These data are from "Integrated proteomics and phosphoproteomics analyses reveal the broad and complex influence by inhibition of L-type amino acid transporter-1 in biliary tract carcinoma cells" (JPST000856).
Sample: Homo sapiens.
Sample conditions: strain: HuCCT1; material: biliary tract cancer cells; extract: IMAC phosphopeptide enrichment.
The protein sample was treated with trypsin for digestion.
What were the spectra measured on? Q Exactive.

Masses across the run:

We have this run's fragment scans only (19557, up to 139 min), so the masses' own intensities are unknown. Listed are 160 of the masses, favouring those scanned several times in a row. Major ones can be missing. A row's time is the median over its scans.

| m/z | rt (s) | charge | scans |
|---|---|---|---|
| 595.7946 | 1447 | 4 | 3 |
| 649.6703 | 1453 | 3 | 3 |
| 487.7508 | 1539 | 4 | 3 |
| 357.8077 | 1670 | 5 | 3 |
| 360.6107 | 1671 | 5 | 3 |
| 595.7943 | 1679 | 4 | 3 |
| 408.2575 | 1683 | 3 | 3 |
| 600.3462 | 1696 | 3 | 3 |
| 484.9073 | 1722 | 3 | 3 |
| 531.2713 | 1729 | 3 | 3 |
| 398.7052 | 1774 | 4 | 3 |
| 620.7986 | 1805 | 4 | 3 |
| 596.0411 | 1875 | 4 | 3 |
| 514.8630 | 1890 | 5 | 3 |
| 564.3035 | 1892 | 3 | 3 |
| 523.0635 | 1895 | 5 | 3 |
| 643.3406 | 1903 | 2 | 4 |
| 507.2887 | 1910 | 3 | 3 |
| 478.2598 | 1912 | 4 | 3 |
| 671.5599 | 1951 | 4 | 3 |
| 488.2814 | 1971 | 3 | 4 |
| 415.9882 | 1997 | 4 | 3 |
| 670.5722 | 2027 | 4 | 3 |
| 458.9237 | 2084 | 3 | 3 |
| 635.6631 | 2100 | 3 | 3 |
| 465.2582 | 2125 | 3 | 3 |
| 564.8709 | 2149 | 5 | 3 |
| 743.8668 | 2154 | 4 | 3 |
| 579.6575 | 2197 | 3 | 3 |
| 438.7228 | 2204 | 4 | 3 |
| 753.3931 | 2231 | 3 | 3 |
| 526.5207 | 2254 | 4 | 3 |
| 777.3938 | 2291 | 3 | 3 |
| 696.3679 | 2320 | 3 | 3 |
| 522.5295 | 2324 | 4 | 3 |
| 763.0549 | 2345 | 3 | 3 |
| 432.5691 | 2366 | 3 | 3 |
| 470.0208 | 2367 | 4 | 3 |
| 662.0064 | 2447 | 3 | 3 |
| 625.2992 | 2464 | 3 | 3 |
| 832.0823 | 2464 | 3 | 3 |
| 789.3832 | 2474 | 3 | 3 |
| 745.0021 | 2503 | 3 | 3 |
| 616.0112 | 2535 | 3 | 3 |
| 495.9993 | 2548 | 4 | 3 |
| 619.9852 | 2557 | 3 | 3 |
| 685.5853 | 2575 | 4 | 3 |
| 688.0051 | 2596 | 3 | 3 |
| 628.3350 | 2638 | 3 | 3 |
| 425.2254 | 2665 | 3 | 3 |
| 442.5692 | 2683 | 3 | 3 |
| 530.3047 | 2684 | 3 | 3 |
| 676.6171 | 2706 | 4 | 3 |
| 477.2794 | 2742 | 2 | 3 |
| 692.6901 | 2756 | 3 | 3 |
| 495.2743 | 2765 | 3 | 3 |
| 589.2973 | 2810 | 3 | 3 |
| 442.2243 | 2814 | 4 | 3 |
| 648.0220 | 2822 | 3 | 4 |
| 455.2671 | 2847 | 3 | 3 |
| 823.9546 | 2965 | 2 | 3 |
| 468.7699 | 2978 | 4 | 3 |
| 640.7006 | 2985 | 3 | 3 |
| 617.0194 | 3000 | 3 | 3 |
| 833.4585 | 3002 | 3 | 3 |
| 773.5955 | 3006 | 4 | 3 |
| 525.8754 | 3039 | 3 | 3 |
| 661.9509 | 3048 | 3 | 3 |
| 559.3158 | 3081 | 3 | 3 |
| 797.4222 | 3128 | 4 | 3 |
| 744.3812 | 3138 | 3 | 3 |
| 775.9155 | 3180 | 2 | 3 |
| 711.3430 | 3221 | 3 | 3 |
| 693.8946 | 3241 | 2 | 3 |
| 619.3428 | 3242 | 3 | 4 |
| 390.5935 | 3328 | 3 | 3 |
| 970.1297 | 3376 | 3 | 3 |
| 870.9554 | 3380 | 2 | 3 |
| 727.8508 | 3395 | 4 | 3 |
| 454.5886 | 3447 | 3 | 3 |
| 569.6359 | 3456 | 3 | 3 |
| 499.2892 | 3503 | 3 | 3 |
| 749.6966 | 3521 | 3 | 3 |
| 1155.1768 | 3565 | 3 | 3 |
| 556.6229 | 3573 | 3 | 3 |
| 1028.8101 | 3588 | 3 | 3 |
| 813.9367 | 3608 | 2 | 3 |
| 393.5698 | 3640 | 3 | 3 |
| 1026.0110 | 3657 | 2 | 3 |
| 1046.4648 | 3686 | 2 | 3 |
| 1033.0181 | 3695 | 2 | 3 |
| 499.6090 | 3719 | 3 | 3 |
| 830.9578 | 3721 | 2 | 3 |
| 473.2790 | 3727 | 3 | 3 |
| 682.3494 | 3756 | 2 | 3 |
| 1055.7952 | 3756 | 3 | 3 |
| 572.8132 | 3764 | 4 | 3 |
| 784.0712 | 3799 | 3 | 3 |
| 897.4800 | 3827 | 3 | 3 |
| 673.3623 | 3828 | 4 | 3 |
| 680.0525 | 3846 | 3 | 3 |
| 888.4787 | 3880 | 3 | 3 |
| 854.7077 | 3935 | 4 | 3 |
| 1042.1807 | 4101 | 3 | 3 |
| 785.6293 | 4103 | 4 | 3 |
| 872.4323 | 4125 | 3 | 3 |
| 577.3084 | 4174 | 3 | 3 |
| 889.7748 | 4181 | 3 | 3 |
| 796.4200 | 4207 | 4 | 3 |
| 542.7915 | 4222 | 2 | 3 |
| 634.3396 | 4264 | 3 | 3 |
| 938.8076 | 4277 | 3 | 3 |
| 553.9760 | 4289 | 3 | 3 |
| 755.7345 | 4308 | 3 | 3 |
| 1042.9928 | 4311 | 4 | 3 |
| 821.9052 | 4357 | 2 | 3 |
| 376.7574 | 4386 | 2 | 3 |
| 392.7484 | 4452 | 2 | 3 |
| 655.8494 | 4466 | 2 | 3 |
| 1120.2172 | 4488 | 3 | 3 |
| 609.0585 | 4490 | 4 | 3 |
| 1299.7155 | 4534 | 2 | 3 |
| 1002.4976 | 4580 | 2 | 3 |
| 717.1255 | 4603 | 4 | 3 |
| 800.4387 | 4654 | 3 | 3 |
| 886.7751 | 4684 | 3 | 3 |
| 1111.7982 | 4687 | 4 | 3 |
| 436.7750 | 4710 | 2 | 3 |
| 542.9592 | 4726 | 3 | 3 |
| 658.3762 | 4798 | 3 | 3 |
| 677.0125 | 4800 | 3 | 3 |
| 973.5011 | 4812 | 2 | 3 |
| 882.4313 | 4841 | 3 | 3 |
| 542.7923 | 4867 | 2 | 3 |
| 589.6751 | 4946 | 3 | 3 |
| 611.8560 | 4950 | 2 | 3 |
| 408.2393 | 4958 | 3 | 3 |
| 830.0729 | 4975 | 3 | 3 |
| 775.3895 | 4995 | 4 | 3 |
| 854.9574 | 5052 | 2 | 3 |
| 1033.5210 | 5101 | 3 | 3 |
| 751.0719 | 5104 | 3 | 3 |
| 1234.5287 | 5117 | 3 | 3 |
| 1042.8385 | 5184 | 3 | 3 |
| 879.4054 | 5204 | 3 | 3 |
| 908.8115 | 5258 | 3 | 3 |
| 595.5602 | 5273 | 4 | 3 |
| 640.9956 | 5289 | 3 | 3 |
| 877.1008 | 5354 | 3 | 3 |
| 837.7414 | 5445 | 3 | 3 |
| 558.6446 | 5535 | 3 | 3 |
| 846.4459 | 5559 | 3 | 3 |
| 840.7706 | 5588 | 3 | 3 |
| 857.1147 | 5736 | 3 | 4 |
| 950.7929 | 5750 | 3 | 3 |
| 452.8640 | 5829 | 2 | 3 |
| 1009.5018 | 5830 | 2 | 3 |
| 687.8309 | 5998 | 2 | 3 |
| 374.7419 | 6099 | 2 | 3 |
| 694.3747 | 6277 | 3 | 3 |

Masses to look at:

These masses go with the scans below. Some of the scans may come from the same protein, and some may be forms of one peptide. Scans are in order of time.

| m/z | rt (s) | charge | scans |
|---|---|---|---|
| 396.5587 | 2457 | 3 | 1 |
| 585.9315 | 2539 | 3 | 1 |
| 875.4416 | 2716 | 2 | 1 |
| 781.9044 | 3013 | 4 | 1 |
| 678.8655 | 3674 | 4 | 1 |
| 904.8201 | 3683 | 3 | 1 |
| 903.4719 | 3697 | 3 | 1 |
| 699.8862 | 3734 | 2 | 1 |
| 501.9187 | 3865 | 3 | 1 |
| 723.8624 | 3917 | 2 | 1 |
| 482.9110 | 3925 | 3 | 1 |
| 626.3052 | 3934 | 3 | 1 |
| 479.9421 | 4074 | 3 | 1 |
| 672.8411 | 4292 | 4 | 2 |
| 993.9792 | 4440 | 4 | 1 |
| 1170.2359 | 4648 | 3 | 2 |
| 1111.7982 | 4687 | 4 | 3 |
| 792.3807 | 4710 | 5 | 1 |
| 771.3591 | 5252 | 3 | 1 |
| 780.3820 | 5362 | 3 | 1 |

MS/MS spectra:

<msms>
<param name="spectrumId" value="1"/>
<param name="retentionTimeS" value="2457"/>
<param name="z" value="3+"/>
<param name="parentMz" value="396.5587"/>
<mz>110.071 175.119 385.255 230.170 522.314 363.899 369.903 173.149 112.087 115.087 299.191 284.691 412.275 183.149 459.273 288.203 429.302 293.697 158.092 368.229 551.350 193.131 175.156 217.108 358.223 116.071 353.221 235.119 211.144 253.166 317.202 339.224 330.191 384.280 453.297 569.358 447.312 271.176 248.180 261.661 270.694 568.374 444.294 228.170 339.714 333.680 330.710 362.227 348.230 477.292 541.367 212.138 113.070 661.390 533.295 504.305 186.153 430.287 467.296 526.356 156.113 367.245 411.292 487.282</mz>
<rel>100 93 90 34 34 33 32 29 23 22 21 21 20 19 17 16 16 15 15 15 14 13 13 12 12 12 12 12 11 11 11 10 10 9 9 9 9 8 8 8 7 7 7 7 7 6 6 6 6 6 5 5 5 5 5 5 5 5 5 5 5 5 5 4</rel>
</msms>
Leading candidate: (+229.16)-S(+79.97)LRHPLR
Match confidence: 0.99
Alternatives: none
From: Plakophilin-2 (PKP2, Q99959)
What each peak is:
- 110.071: immonium H
- 112.087: immonium R-NH3
- 158.092: y1-NH3
- 175.119: y1
- 183.149: PL-CO internal
- 193.131: y3++
- 211.144: PL internal
- 230.170: cleaved tag
- 235.119: HP internal
- 261.661: y4++
- 271.176: y2-NH3
- 284.691: b3-H3PO4++
- 288.203: y2
- 333.680: b3++
- 339.714: y5++
- 353.221: b4-H3PO4++
- 363.899: p-H3PO4+++
- 367.245: y3-H2O
- 368.229: y3-NH3
- 385.255: y3
- 412.275: b2-H3PO4
- 504.305: y4-H2O
- 522.314: y4
- 568.374: b3-H3PO4
- 661.390: y5-NH3

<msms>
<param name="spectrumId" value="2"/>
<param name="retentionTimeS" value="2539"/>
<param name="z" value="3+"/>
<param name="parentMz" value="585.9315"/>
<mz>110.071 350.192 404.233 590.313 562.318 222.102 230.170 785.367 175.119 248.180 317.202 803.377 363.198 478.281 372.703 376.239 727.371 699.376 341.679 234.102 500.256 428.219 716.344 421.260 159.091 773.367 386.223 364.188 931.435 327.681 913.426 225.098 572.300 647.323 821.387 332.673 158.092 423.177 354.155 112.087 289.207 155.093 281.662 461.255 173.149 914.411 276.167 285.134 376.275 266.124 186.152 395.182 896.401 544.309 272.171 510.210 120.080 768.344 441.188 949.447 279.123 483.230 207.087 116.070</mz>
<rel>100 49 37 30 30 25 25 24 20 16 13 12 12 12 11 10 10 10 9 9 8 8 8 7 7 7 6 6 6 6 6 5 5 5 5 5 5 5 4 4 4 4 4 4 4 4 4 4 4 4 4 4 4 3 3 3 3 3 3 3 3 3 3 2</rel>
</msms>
Leading candidate: (+229.16)-SSWHQSS(+79.97)FHSTR
Match confidence: 0.90
Alternatives: (+229.16)-SSWHQS(+79.97)SFHSTR (0.10)
Positional isomers that this scan does not fully resolve.
From: Plakophilin-2 (PKP2, Q99959)
What each peak is for the leading candidate:
- 110.071: immonium H
- 112.087: immonium R-NH3
- 120.080: immonium F
- 158.092: y1-NH3
- 159.091: immonium W
- 175.119: y1
- 207.087: HS-H2O internal
- 225.098: HS internal
- 230.170: cleaved tag
- 266.124: HQ internal
- 276.167: y2
- 285.134: FH internal
- 289.207: a1
- 317.202: b1
- 363.198: y3
- 364.188: b4++
- 376.239: a2
- 386.223: b2-H2O
- 404.233: b2
- 428.219: b5++
- 483.230: y4-NH3
- 500.256: y4
- 562.318: a3
- 572.300: b3-H2O
- 590.313: b3
- 647.323: y5
- 699.376: a4
- 716.344: y6-H3PO4
- 727.371: b4
- 803.377: y7-H3PO4
- 931.435: y8-H3PO4

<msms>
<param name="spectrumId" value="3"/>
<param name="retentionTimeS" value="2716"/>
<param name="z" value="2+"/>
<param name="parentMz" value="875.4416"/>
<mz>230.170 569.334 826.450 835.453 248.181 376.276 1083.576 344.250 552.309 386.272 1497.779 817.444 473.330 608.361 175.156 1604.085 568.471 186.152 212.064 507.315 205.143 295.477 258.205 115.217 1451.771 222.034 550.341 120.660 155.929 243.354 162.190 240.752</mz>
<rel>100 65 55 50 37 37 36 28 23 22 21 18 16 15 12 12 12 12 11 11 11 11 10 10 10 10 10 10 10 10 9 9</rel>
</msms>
Leading candidate: (+229.16)-RNS(+79.97)PYSQTMK(+229.16)
Match confidence: 0.99
Alternatives: none
From: Methylcytosine dioxygenase TET2 (TET2, Q6N021)
What each peak is:
- 230.170: cleaved tag
- 376.276: y1
- 386.272: b1
- 507.315: y2
- 569.334: b3-H3PO4
- 608.361: y3
- 826.450: p-H3PO4++
- 1083.576: y7

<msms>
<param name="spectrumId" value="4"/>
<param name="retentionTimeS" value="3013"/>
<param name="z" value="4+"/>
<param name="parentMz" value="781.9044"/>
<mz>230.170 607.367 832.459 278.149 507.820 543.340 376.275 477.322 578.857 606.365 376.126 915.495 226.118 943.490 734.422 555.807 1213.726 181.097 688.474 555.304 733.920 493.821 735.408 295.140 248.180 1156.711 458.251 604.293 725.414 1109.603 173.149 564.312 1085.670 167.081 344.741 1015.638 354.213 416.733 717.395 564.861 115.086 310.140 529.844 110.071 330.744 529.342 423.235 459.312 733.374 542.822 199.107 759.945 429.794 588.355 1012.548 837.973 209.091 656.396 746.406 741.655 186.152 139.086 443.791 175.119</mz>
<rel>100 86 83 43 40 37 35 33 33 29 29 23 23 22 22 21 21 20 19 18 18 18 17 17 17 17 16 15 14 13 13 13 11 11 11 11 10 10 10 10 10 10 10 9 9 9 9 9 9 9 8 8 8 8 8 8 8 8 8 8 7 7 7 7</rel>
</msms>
Leading candidate: no reliable match

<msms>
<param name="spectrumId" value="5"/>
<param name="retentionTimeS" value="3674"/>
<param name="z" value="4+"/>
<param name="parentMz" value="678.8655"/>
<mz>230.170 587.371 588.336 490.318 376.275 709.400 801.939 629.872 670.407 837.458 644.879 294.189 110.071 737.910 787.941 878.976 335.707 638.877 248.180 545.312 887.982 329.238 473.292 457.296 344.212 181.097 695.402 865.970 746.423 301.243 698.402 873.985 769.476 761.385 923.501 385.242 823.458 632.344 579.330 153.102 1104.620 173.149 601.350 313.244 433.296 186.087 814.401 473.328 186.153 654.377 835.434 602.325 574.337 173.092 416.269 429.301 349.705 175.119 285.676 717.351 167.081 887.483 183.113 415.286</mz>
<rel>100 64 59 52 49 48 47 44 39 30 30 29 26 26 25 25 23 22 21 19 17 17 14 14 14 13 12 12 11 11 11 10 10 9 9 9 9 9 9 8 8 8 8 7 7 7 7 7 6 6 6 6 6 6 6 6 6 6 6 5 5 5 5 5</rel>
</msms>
Leading candidate: (+229.16)-VSESEGK(+229.16)LEGQATAVT(+79.97)PNK(+229.16)
Match confidence: 0.99
Alternatives: none
From: Oxysterol-binding protein-related protein 11 (OSBPL11, Q9BXB4)
What each peak is:
- 173.092: AT internal
- 186.087: GQ internal
- 230.170: cleaved tag
- 285.676: y3-NH3++
- 294.189: y3++
- 301.243: a1
- 329.238: b1
- 335.707: y4-H3PO4++
- 376.275: y1
- 385.242: y5-H3PO4++
- 415.286: GK(+229.16) internal
- 416.269: b2
- 473.292: y2-NH3
- 490.318: y2
- 545.312: b3
- 579.330: b7-H2O++
- 587.371: y3
- 588.336: b7++
- 632.344: b4
- 644.879: b8++
- 654.377: p-H3PO4++++
- 670.407: y4-H3PO4
- 709.400: b9++
- 737.910: b10++
- 761.385: b5
- 769.476: y5-H3PO4
- 801.939: b11++
- 837.458: b12++
- 878.976: b13-H2O++
- 887.982: b13++
- 923.501: b14++

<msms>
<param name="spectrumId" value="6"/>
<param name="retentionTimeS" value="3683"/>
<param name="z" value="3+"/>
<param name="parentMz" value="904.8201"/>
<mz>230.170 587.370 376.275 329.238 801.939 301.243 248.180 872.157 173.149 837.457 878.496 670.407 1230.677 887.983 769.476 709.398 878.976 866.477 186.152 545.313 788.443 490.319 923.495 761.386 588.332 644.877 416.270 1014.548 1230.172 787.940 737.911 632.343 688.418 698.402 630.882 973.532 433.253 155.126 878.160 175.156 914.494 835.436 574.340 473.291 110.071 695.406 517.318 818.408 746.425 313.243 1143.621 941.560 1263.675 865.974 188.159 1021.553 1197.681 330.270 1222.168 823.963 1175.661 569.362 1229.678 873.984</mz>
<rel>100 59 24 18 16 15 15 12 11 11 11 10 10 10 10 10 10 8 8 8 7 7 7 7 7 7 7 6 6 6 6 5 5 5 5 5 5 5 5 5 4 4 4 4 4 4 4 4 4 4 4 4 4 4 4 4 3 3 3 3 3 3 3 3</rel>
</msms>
The same neutral mass as scan 5, at another charge and at about the same time. Shared peaks include scan 5's b10++, b11++, b12++, b13++, b14++, y1, y2 and y3.
Leading candidate: (+229.16)-VSESEGK(+229.16)LEGQATAVT(+79.97)PNK(+229.16)
Match confidence: 0.65
Alternatives: (+229.16)-VSESEGK(+229.16)LEGQAT(+79.97)AVTPNK(+229.16) (0.35)
Positional isomers that this scan does not fully resolve.
From: Oxysterol-binding protein-related protein 11 (OSBPL11, Q9BXB4)
What each peak is for the leading candidate:
- 230.170: cleaved tag
- 301.243: a1
- 329.238: b1
- 376.275: y1
- 416.270: b2
- 473.291: y2-NH3
- 490.319: y2
- 517.318: a3
- 545.313: b3
- 569.362: y3-H2O
- 587.370: y3
- 588.332: b7++
- 632.343: b4
- 644.877: b8++
- 670.407: y4-H3PO4
- 709.398: b9++
- 737.911: b10++
- 761.386: b5
- 769.476: y5-H3PO4
- 801.939: b11++
- 818.408: b6
- 837.457: b12++
- 872.157: p-H3PO4+++
- 878.976: b13-H2O++
- 887.983: b13++
- 914.494: b14-H2O++
- 923.495: b14++
- 941.560: y7-H3PO4
- 1014.548: b16-H3PO4++
- 1143.621: y18-H3PO4++
- 1175.661: b7
- 1197.681: y10-H3PO4

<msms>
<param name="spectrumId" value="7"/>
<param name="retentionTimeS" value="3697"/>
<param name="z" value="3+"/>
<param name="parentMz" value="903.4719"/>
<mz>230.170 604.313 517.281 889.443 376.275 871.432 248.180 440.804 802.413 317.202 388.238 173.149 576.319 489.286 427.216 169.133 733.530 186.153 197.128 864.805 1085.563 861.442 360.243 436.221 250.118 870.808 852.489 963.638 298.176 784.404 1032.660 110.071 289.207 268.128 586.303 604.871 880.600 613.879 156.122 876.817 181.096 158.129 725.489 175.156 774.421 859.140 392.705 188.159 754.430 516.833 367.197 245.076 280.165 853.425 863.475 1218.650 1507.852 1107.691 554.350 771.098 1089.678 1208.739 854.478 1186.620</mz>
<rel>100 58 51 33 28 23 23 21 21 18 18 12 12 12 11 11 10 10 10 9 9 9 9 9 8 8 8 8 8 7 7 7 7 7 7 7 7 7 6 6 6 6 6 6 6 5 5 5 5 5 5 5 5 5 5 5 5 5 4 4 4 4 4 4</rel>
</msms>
Leading candidate: (+229.16)-SAESPTSPVTSETGST(+79.97)FK(+229.16)K(+229.16)
Match confidence: 0.85
Alternatives: (+229.16)-SAESPTSPVTSETGS(+79.97)TFK(+229.16)K(+229.16) (0.15)
Positional isomers that this scan does not fully resolve.
From: A-kinase anchor protein 12 (AKAP12, Q02952)
What each peak is for the leading candidate:
- 169.133: PV-CO internal
- 197.128: PV internal
- 230.170: cleaved tag
- 280.165: PVT-H2O internal
- 289.207: a1
- 298.176: PVT internal
- 317.202: b1
- 360.243: a2
- 376.275: y1
- 388.238: b2
- 440.804: y3++
- 489.286: a3
- 517.281: b3
- 554.350: y6-H3PO4++
- 576.319: a4
- 586.303: b4-H2O
- 604.313: b4
- 604.871: y7-H3PO4++
- 733.530: y2
- 774.421: a6
- 784.404: b6-H2O
- 802.413: b6
- 870.808: p-H3PO4+++
- 871.432: b7-H2O
- 880.600: y3
- 889.443: b7
- 963.638: y4-H3PO4
- 1085.563: b9
- 1107.691: y6-H3PO4
- 1186.620: b10
- 1208.739: y7-H3PO4

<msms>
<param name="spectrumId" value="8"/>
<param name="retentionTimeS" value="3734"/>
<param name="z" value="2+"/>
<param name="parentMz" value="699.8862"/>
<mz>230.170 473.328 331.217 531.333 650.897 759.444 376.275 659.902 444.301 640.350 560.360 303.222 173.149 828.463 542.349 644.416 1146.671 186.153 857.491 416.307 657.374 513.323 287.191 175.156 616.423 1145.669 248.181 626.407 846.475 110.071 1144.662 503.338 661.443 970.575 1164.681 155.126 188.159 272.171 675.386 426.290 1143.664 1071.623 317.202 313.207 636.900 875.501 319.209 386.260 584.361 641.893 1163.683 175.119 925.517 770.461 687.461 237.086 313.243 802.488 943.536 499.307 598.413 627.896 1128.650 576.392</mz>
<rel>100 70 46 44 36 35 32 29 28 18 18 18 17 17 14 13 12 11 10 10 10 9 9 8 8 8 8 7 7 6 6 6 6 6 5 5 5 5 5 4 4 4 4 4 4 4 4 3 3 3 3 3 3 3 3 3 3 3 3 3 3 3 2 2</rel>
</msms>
Leading candidate: (+229.16)-TAITTAS(+79.97)IRR
Match confidence: 0.90
Alternatives: none
From: Hyccin 2 (HYCC2, Q8IXS8)
What each peak is:
- 175.119: y1
- 230.170: cleaved tag
- 303.222: a1
- 313.207: y2-H2O
- 331.217: b1
- 426.290: y3-H2O
- 444.301: y3
- 513.323: y4-H3PO4
- 584.361: y5-H3PO4
- 650.897: p-H3PO4++
- 770.461: b6-H2O
- 857.491: b7-H3PO4
- 970.575: b8-H3PO4

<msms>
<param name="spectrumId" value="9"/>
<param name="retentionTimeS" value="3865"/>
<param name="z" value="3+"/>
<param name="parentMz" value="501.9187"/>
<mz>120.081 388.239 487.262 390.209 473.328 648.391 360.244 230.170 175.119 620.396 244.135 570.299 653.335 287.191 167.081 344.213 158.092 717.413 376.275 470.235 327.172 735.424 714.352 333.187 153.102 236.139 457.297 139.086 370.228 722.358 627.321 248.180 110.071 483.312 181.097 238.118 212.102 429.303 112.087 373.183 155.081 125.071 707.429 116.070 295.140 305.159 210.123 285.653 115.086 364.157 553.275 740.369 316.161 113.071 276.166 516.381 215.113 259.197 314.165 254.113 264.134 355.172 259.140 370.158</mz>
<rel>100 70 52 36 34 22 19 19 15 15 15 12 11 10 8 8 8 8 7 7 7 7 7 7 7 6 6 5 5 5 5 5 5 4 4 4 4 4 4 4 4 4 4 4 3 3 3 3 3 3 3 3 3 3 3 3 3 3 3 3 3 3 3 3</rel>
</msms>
Leading candidate: (+229.16)-GTLFSTT(+79.97)PGGTR
Match confidence: 0.98
Alternatives: none
From: Eukaryotic translation initiation factor 4E-binding protein 1 (EIF4EBP1, Q13541) (or a close relative)
What each peak is:
- 112.087: immonium R-NH3
- 120.081: immonium F
- 155.081: PG internal
- 158.092: y1-NH3
- 175.119: y1
- 212.102: PGG internal
- 230.170: cleaved tag
- 244.135: y5++
- 259.140: y2-NH3
- 259.197: a1
- 276.166: y2
- 285.653: y6-H3PO4++
- 287.191: b1
- 316.161: y3-NH3
- 333.187: y3
- 360.244: a2
- 370.228: b2-H2O
- 373.183: y4-NH3
- 388.239: b2
- 390.209: y4
- 470.235: y5-NH3
- 473.328: a3
- 483.312: b3-H2O
- 487.262: y5
- 570.299: y6-H3PO4
- 620.396: a4
- 648.391: b4
- 707.429: a5
- 717.413: b5-H2O
- 735.424: b5

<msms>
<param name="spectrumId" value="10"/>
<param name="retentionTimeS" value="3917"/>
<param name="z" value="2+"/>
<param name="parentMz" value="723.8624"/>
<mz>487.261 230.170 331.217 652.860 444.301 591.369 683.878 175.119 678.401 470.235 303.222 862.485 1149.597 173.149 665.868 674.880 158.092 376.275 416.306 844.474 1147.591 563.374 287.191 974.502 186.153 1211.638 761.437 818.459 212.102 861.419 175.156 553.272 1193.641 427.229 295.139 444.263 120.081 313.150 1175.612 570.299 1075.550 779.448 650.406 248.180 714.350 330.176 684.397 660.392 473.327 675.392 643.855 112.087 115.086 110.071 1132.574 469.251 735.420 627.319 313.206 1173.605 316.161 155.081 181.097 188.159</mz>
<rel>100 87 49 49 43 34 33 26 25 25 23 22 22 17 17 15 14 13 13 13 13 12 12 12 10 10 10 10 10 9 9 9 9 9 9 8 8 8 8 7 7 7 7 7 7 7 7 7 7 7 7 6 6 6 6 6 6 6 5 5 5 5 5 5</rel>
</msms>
Compared with scan 9, the neutral mass is about 57.02 Da lighter. The peaks in common include that scan's y1 and y5. Shifted by that mass: that scan's b2 to 331.217 (b1 here), b4 to 591.369 (b3 here), b5 to 678.401 (b4 here).
Leading candidate: (+229.16)-TLFSTT(+79.97)PGGTR
Match confidence: 0.98
Alternatives: none
From: Eukaryotic translation initiation factor 4E-binding protein 1 (EIF4EBP1, Q13541) (or a close relative)
What each peak is:
- 112.087: immonium R-NH3
- 120.081: immonium F
- 155.081: PG internal
- 158.092: y1-NH3
- 175.119: y1
- 212.102: PGG internal
- 230.170: cleaved tag
- 303.222: a1
- 313.150: PGGT internal
- 316.161: y3-NH3
- 331.217: b1
- 416.306: a2
- 444.301: b2
- 469.251: y5-H2O
- 470.235: y5-NH3
- 487.261: y5
- 563.374: a3
- 570.299: y6-H3PO4
- 591.369: b3
- 650.406: a4
- 660.392: b4-H2O
- 678.401: b4
- 761.437: b5-H2O
- 779.448: b5
- 862.485: b6-H3PO4

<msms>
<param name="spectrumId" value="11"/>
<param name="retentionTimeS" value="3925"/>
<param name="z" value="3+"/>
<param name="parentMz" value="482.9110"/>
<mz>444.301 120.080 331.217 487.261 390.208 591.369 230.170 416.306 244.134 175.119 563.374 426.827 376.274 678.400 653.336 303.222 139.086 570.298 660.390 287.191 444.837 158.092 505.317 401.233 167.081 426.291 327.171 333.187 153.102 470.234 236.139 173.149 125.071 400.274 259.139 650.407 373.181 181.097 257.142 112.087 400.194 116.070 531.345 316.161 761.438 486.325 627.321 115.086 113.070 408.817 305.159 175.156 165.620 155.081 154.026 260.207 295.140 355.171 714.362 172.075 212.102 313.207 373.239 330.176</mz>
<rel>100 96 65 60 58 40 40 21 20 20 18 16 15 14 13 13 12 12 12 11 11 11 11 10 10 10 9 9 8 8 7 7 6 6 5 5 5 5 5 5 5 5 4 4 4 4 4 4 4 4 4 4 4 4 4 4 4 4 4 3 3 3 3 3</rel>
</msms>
Same neutral mass as scan 10, at another charge and at about the same time. Shared peaks include that scan's b1, b2, b3, b4, y1 and y5.
Leading candidate: (+229.16)-TLFSTT(+79.97)PGGTR
Match confidence: 0.90
Alternatives: (+229.16)-TLFST(+79.97)TPGGTR (0.10)
Positional isomers that this scan does not fully resolve.
From: Eukaryotic translation initiation factor 4E-binding protein 1 (EIF4EBP1, Q13541) (or a close relative)
What each peak is for the leading candidate:
- 112.087: immonium R-NH3
- 120.080: immonium F
- 155.081: PG internal
- 158.092: y1-NH3
- 175.119: y1
- 212.102: PGG internal
- 230.170: cleaved tag
- 244.134: y5++
- 259.139: y2-NH3
- 303.222: a1
- 316.161: y3-NH3
- 331.217: b1
- 333.187: y3
- 373.181: y4-NH3
- 390.208: y4
- 416.306: a2
- 426.291: b2-H2O
- 444.301: b2
- 470.234: y5-NH3
- 487.261: y5
- 563.374: a3
- 570.298: y6-H3PO4
- 591.369: b3
- 650.407: a4
- 660.390: b4-H2O
- 678.400: b4
- 761.438: b5-H2O

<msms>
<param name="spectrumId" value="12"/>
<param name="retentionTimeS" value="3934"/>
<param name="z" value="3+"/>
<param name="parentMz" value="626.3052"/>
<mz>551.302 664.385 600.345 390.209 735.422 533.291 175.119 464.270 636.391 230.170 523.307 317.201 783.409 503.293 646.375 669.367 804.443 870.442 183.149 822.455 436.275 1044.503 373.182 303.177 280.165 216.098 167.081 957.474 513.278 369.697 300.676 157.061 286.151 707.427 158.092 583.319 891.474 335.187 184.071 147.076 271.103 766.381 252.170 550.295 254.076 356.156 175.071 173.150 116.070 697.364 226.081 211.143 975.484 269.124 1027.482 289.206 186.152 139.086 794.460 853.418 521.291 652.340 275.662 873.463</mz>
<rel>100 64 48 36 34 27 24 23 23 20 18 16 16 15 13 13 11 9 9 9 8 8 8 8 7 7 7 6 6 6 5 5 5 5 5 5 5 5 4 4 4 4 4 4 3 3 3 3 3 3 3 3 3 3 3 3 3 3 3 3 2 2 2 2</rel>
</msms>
Leading candidate: (+229.16)-SFSLASSSNS(+79.97)PISQR
Match confidence: 0.99
Alternatives: none
From: Oxysterol-binding protein-related protein 11 (OSBPL11, Q9BXB4)
What each peak is:
- 147.076: SS-CO internal
- 157.061: SS-H2O internal
- 158.092: y1-NH3
- 175.071: SS internal
- 175.119: y1
- 183.149: PI-CO internal
- 211.143: PI internal
- 216.098: SQ internal
- 230.170: cleaved tag
- 286.151: y2-NH3
- 289.206: a1
- 300.676: y5++
- 303.177: y2
- 317.201: b1
- 335.187: y6-H3PO4++
- 373.182: y3-NH3
- 390.209: y3
- 436.275: a2
- 464.270: b2
- 503.293: y4
- 523.307: a3
- 533.291: b3-H2O
- 551.302: b3
- 583.319: y5-NH3
- 600.345: y5
- 636.391: a4
- 646.375: b4-H2O
- 664.385: b4
- 669.367: y6-H3PO4
- 707.427: a5
- 735.422: b5
- 783.409: y7-H3PO4
- 794.460: a6
- 804.443: b6-H2O
- 822.455: b6
- 870.442: y8-H3PO4
- 891.474: b7-H2O
- 957.474: y9-H3PO4
- 1044.503: y10-H3PO4

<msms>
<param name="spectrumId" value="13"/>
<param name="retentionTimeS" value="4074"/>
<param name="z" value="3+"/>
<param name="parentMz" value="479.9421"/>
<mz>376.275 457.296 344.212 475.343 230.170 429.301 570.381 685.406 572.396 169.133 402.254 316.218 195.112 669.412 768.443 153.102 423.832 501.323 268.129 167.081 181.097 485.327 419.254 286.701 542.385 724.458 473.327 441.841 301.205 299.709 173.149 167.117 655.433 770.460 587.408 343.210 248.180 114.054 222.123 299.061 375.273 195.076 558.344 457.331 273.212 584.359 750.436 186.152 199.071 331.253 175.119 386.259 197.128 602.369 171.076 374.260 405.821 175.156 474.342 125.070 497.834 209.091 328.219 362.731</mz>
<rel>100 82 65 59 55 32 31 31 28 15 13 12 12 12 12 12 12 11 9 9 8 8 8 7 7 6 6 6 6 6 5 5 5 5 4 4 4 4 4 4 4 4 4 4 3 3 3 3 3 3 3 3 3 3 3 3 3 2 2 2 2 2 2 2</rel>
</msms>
Leading candidate: (+229.16)-NLLDT(+79.97)PVK(+229.16)
Match confidence: 0.99
Alternatives: none
From: Methylcytosine dioxygenase TET2 (TET2, Q6N021)
What each peak is:
- 169.133: PV-CO internal
- 197.128: PV internal
- 230.170: cleaved tag
- 286.701: y3++
- 316.218: a1
- 328.219: y4-H3PO4++
- 344.212: b1
- 376.275: y1
- 429.301: a2
- 457.296: b2
- 457.331: y2-H2O
- 475.343: y2
- 542.385: a3
- 570.381: b3
- 572.396: y3
- 655.433: y4-H3PO4
- 685.406: b4
- 768.443: b5-H3PO4
- 770.460: y5-H3PO4

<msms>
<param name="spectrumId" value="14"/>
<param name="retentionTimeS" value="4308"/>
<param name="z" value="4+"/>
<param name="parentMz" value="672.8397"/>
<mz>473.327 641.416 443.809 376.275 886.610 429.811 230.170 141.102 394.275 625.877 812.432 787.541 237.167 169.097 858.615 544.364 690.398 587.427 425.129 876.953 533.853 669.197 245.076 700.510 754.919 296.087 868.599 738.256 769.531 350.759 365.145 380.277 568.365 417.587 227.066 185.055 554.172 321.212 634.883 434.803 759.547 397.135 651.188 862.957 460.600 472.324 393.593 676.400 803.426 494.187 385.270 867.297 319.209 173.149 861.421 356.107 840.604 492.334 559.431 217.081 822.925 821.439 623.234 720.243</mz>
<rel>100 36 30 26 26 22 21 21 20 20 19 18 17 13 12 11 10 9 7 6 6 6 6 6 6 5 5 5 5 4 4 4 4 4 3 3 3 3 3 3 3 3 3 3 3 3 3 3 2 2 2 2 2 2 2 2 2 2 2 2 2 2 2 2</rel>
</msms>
Leading candidate: no confident match

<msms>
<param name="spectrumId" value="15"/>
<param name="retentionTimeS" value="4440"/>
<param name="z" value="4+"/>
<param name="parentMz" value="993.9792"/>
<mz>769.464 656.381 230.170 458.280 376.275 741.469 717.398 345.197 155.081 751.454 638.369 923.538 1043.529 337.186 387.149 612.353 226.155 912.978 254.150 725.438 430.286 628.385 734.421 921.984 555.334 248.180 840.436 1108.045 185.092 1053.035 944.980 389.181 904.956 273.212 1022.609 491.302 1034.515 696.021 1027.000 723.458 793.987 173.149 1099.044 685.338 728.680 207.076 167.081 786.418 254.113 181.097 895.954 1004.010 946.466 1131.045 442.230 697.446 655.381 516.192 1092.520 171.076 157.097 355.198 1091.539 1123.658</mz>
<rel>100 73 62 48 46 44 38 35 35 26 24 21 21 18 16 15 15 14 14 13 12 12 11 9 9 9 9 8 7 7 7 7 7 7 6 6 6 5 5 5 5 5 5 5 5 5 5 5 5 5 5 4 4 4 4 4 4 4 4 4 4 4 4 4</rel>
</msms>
Leading candidate: (+229.16)-DLPTIPGVTSPSSDEPPM(+15.99)EASQSHLRNS(+79.97)PEDK(+229.16)
Match confidence: 0.75
Alternatives: (+229.16)-DLPTIPGVTSPSSDEPPM(+15.99)EASQS(+79.97)HLRNSPEDK(+229.16) (0.05); (+229.16)-DLPTIPGVTSPSSDEPPM(+15.99)EAS(+79.97)QSHLRNSPEDK(+229.16) (0.05)
Positional isomers that this scan does not fully resolve.
From: Eukaryotic translation initiation factor 4E-binding protein 1 (EIF4EBP1, Q13541)
What each peak is for the leading candidate:
- 155.081: PG internal
- 157.097: GV internal
- 167.081: SP-H2O internal
- 185.092: SP internal
- 230.170: cleaved tag
- 254.150: PGV internal
- 345.197: b1
- 355.198: PGVT internal
- 376.275: y1
- 387.149: PSSD internal
- 430.286: a2
- 442.230: PGVTS internal
- 458.280: b2
- 491.302: y2
- 516.192: PSSDE internal
- 555.334: b3
- 628.385: a4
- 638.369: b4-H2O
- 656.381: b4
- 717.398: y4
- 741.469: a5
- 751.454: b5-H2O
- 769.464: b5
- 786.418: y5-H3PO4
- 840.436: y13-H3PO4++
- 904.956: y14-H3PO4++
- 923.538: b7
- 1022.609: b8
- 1027.000: y16-H3PO4++
- 1123.658: b9

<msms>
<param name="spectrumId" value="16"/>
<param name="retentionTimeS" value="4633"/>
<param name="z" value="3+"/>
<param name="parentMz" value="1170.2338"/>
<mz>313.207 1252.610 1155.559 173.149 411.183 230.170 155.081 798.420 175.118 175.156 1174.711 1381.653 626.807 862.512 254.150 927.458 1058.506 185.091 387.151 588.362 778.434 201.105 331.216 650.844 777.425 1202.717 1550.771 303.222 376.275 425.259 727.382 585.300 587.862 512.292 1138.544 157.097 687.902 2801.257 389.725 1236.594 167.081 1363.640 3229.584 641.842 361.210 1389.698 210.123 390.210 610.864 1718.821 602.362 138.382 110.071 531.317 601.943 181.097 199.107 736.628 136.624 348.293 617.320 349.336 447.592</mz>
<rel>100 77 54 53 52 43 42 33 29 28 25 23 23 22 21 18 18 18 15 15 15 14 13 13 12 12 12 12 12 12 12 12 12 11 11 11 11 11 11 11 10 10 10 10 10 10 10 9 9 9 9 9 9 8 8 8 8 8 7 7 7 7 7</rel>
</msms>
Leading candidate: (+229.16)-T(+79.97)PPRDLPTIPGVTSPSSDEPPMEASQSHLR
Match confidence: 0.90
Alternatives: none
From: Eukaryotic translation initiation factor 4E-binding protein 1 (EIF4EBP1, Q13541)
What each peak is:
- 110.071: immonium H
- 155.081: PG internal
- 157.097: GV internal
- 167.081: SP-H2O internal
- 175.118: y1
- 181.097: PT-H2O internal
- 185.091: SP internal
- 199.107: PT internal
- 230.170: cleaved tag
- 254.150: PGV internal
- 387.151: PSSD internal
- 389.725: b5-H3PO4++
- 411.183: b1
- 425.259: y3
- 512.292: y4
- 585.300: b8-H2O++
- 626.807: y11++
- 641.842: b9-H2O++
- 650.844: b9++
- 727.382: y6
- 777.425: b12++
- 778.434: b5-H3PO4
- 798.420: y7
- 927.458: y8
- 1058.506: y9
- 1155.559: y10
- 1202.717: b9-H3PO4
- 1252.610: y11
- 1363.640: y12-H2O
- 1381.653: y12

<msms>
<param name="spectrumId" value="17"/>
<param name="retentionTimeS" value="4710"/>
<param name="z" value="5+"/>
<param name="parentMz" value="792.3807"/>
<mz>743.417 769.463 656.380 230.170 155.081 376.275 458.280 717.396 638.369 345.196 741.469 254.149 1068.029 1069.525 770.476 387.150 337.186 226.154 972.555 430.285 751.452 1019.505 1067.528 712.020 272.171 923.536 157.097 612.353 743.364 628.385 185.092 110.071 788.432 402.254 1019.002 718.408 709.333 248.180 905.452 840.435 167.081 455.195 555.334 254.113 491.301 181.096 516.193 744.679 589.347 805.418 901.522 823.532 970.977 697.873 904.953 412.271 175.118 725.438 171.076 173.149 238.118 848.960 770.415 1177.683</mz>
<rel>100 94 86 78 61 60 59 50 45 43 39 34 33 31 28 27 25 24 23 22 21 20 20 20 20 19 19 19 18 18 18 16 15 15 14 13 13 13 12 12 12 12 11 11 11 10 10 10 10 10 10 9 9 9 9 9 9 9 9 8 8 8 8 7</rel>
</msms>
Leading candidate: (+229.16)-DLPTIPGVTSPSSDEPPMEASQSHLRNS(+79.97)PEDK(+229.16) with an M+1 precursor
Match confidence: 0.55
Alternatives: (+229.16)-DLPTIPGVTSPSSDEPPMEAS(+79.97)QSHLRNSPEDK(+229.16) with an M+1 precursor (0.20); (+229.16)-DLPTIPGVTSPSSDEPPMEASQS(+79.97)HLRNSPEDK(+229.16) with an M+1 precursor (0.10)
Positional isomers that this scan does not fully resolve.
From: Eukaryotic translation initiation factor 4E-binding protein 1 (EIF4EBP1, Q13541)
What each peak is for the leading candidate:
- 110.071: immonium H
- 230.170: cleaved tag
- 254.149: PGV internal
- 345.196: b1
- 376.275: y1
- 387.150: PSSD internal
- 430.285: a2
- 455.195: EPPM internal
- 458.280: b2
- 491.301: y2
- 516.193: PSSDE internal
- 555.334: b3
- 628.385: a4
- 638.369: b4-H2O
- 656.380: b4
- 717.396: y4
- 741.469: a5
- 744.679: y17+++
- 751.452: b5-H2O
- 769.463: b5
- 840.435: y13-H3PO4++
- 904.953: y14-H3PO4++
- 905.452: y14-H3PO4++ isotope
- 923.536: b7
- 1019.002: y16-H3PO4++
- 1019.505: y16-H3PO4++ isotope
- 1067.528: y17-H3PO4++
- 1068.029: y17-H3PO4++ isotope

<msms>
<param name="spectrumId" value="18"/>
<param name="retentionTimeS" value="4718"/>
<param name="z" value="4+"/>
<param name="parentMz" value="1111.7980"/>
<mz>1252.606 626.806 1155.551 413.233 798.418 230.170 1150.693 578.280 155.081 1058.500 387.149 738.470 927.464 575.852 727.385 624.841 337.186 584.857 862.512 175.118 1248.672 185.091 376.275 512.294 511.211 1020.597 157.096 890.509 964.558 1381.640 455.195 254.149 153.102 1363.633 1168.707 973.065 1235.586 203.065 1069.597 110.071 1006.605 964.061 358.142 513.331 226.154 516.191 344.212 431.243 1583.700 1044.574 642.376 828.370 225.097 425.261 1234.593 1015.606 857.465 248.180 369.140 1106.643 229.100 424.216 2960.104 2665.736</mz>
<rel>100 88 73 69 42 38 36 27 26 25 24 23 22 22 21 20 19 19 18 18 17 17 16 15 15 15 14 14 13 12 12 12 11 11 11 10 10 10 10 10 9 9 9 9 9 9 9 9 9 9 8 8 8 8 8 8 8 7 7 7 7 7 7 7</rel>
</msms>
Leading candidate: (+229.16)-NS(+79.97)PVTK(+229.16)TPPRDLPTIPGVTS(+79.97)PSSDEPPMEASQSHLR
Match confidence: 0.30
Alternatives: (+229.16)-NS(+79.97)PVTK(+229.16)TPPRDLPTIPGVTSPS(+79.97)SDEPPMEASQSHLR (0.25); (+229.16)-NS(+79.97)PVTK(+229.16)TPPRDLPTIPGVT(+79.97)SPSSDEPPMEASQSHLR (0.10); (+229.16)-NS(+79.97)PVTK(+229.16)T(+79.97)PPRDLPTIPGVTSPSSDEPPMEASQSHLR (0.10); other (0.25)
Positional isomers that this scan does not fully resolve.
From: Eukaryotic translation initiation factor 4E-binding protein 1 (EIF4EBP1, Q13541), if the peptide is right
What each peak is for the leading candidate:
- 110.071: immonium H
- 155.081: PG internal
- 157.096: GV internal
- 175.118: y1
- 185.091: PS internal
- 203.065: SD internal
- 225.097: SH internal
- 229.100: PM internal
- 230.170: cleaved tag
- 254.149: PGV internal
- 344.212: b1
- 358.142: PME internal
- 387.149: PSSD internal
- 413.233: b2-H3PO4
- 425.261: y3
- 455.195: EPPM internal
- 511.211: b2
- 512.294: y4
- 516.191: PSSDE internal
- 578.280: y10++
- 584.857: b7-H3PO4++
- 624.841: b7-H2O++
- 626.806: y11++
- 727.385: y6
- 798.418: y7
- 927.464: y8
- 973.065: b14-H3PO4++
- 1058.500: y9
- 1069.597: b15-H2O++
- 1106.643: b17-H3PO4++
- 1155.551: y10
- 1168.707: b7-H3PO4
- 1234.593: y11-H2O
- 1235.586: y11-NH3
- 1248.672: b7-H2O
- 1252.606: y11
- 1363.633: y12-H2O
- 1381.640: y12
- 1583.700: y14

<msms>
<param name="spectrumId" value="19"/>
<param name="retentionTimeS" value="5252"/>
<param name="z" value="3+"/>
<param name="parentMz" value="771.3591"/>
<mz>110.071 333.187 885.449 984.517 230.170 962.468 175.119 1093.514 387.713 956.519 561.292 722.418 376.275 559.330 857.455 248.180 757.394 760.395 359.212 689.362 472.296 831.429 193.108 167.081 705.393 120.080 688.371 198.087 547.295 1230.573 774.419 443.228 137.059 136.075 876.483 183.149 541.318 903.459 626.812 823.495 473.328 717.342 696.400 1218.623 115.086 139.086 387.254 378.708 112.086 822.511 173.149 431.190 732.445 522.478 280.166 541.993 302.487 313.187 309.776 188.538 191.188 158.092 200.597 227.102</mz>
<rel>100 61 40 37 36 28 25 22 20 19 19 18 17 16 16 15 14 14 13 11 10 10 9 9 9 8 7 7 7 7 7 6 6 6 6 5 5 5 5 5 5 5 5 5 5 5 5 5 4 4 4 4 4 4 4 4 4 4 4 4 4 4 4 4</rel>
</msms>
Leading candidate: (+229.16)-ELSES(+79.97)QVHMMAAAVADGTR
Match confidence: 0.99
Alternatives: none
From: A-kinase anchor protein 12 (AKAP12, Q02952)
What each peak is:
- 110.071: immonium H
- 112.086: immonium R-NH3
- 158.092: y1-NH3
- 175.119: y1
- 230.170: cleaved tag
- 313.187: AAAV internal
- 333.187: y3
- 359.212: b1
- 431.190: y4-NH3
- 472.296: b2
- 541.318: b3-H2O
- 559.330: b3
- 561.292: b8-H3PO4++
- 626.812: b9-H3PO4++
- 688.371: b4
- 689.362: y7
- 757.394: b5-H3PO4
- 760.395: y8
- 831.429: y9
- 885.449: b6-H3PO4
- 962.468: y10
- 984.517: b7-H3PO4
- 1093.514: y11
- 1230.573: y12

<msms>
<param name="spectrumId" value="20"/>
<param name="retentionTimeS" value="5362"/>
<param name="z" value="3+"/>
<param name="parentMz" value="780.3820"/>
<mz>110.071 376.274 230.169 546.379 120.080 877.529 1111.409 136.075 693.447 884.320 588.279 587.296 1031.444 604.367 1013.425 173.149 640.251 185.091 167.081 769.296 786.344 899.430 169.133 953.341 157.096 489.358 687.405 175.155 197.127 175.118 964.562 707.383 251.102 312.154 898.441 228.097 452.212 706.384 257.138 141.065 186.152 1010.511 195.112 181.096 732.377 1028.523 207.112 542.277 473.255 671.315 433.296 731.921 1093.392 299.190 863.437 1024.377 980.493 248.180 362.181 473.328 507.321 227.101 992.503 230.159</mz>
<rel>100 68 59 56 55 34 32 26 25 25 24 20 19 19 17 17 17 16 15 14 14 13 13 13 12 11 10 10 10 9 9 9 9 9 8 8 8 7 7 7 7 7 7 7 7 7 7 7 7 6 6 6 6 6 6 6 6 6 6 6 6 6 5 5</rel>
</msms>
Leading candidate: (+229.16)-S(+79.97)NEEDSASVFSPSFGLK(+229.16)
Match confidence: 0.99
Alternatives: none
From: DNA topoisomerase 2-beta (TOP2B, Q02880)
What each peak is:
- 120.080: immonium F
- 157.096: SP-CO internal
- 167.081: SP-H2O internal
- 185.091: SP internal
- 230.169: cleaved tag
- 376.274: y1
- 489.358: y2
- 542.277: b3-H3PO4
- 546.379: y3
- 640.251: b3
- 671.315: b4-H3PO4
- 693.447: y4
- 769.296: b4
- 786.344: b5-H3PO4
- 877.529: y6
- 884.320: b5
- 953.341: b6-H2O
- 964.562: y7
- 1024.377: b7-H2O
- 1031.444: b8-H3PO4
- 1111.409: b8-H2O

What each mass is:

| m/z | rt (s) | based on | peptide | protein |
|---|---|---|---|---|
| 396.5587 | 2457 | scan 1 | (+229.16)-S(+79.97)LRHPLR | PKP2 |
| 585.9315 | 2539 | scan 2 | (+229.16)-SSWHQSS(+79.97)FHSTR (site uncertain) | PKP2 |
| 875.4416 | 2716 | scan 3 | (+229.16)-RNS(+79.97)PYSQTMK(+229.16) | TET2 |
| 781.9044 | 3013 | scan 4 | unassigned | - |
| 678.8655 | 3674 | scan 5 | (+229.16)-VSESEGK(+229.16)LEGQATAVT(+79.97)PNK(+229.16) | OSBPL11 |
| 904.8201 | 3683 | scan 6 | (+229.16)-VSESEGK(+229.16)LEGQATAVT(+79.97)PNK(+229.16) (site uncertain) | OSBPL11 |
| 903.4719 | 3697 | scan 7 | (+229.16)-SAESPTSPVTSETGST(+79.97)FK(+229.16)K(+229.16) (site uncertain) | AKAP12 |
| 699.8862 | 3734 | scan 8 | (+229.16)-TAITTAS(+79.97)IRR | HYCC2 |
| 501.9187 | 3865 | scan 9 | (+229.16)-GTLFSTT(+79.97)PGGTR | EIF4EBP1 (or a close relative) |
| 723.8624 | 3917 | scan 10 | (+229.16)-TLFSTT(+79.97)PGGTR | EIF4EBP1 (or a close relative) |
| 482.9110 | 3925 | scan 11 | (+229.16)-TLFSTT(+79.97)PGGTR (site uncertain) | EIF4EBP1 (or a close relative) |
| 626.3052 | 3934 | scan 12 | (+229.16)-SFSLASSSNS(+79.97)PISQR | OSBPL11 |
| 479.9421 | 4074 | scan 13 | (+229.16)-NLLDT(+79.97)PVK(+229.16) | TET2 |
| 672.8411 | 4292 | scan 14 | unassigned | - |
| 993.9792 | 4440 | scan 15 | (+229.16)-DLPTIPGVTSPSSDEPPM(+15.99)EASQSHLRNS(+79.97)PEDK(+229.16) (site uncertain) | EIF4EBP1 |
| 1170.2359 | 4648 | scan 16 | (+229.16)-T(+79.97)PPRDLPTIPGVTSPSSDEPPMEASQSHLR | EIF4EBP1 |
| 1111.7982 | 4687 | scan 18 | (+229.16)-NS(+79.97)PVTK(+229.16)TPPRDLPTIPGVTS(+79.97)PSSDEPPMEASQSHLR (only a guess) | EIF4EBP1, if the peptide is right |
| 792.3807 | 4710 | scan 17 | (+229.16)-DLPTIPGVTSPSSDEPPMEASQSHLRNS(+79.97)PEDK(+229.16) with an M+1 precursor (site uncertain) | EIF4EBP1 |
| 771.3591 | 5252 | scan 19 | (+229.16)-ELSES(+79.97)QVHMMAAAVADGTR | AKAP12 |
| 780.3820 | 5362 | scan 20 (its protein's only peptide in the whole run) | (+229.16)-S(+79.97)NEEDSASVFSPSFGLK(+229.16) | TOP2B (rests on one peptide) |

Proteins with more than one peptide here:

- Scans 1 and 2: 2 peptides of Plakophilin-2 (PKP2, Q99959). These scans cover residues 140-146 and 288-299 of its 881 residues.
- Scans 3 and 13: 2 peptides of Methylcytosine dioxygenase TET2 (TET2, Q6N021). These scans cover residues 815-824 and 1118-1125 of its 2002 residues.
- Scans 5, 6 and 12: 2 peptides of Oxysterol-binding protein-related protein 11 (OSBPL11, Q9BXB4). These scans cover residues 12-30 and 172-186 of its 747 residues.
- Scans 7 and 19: 2 peptides of A-kinase anchor protein 12 (AKAP12, Q02952). These scans cover residues 280-298 and 883-901 of its 1782 residues.
- Scans 9, 10, 11, 15, 16 and 17: 4 peptides of Eukaryotic translation initiation factor 4E-binding protein 1 (EIF4EBP1, Q13541). These scans cover residues 40-51 and 70-105 of its 118 residues. 2 of the peptides could also come from a close relative. Scan 18 may belong here too.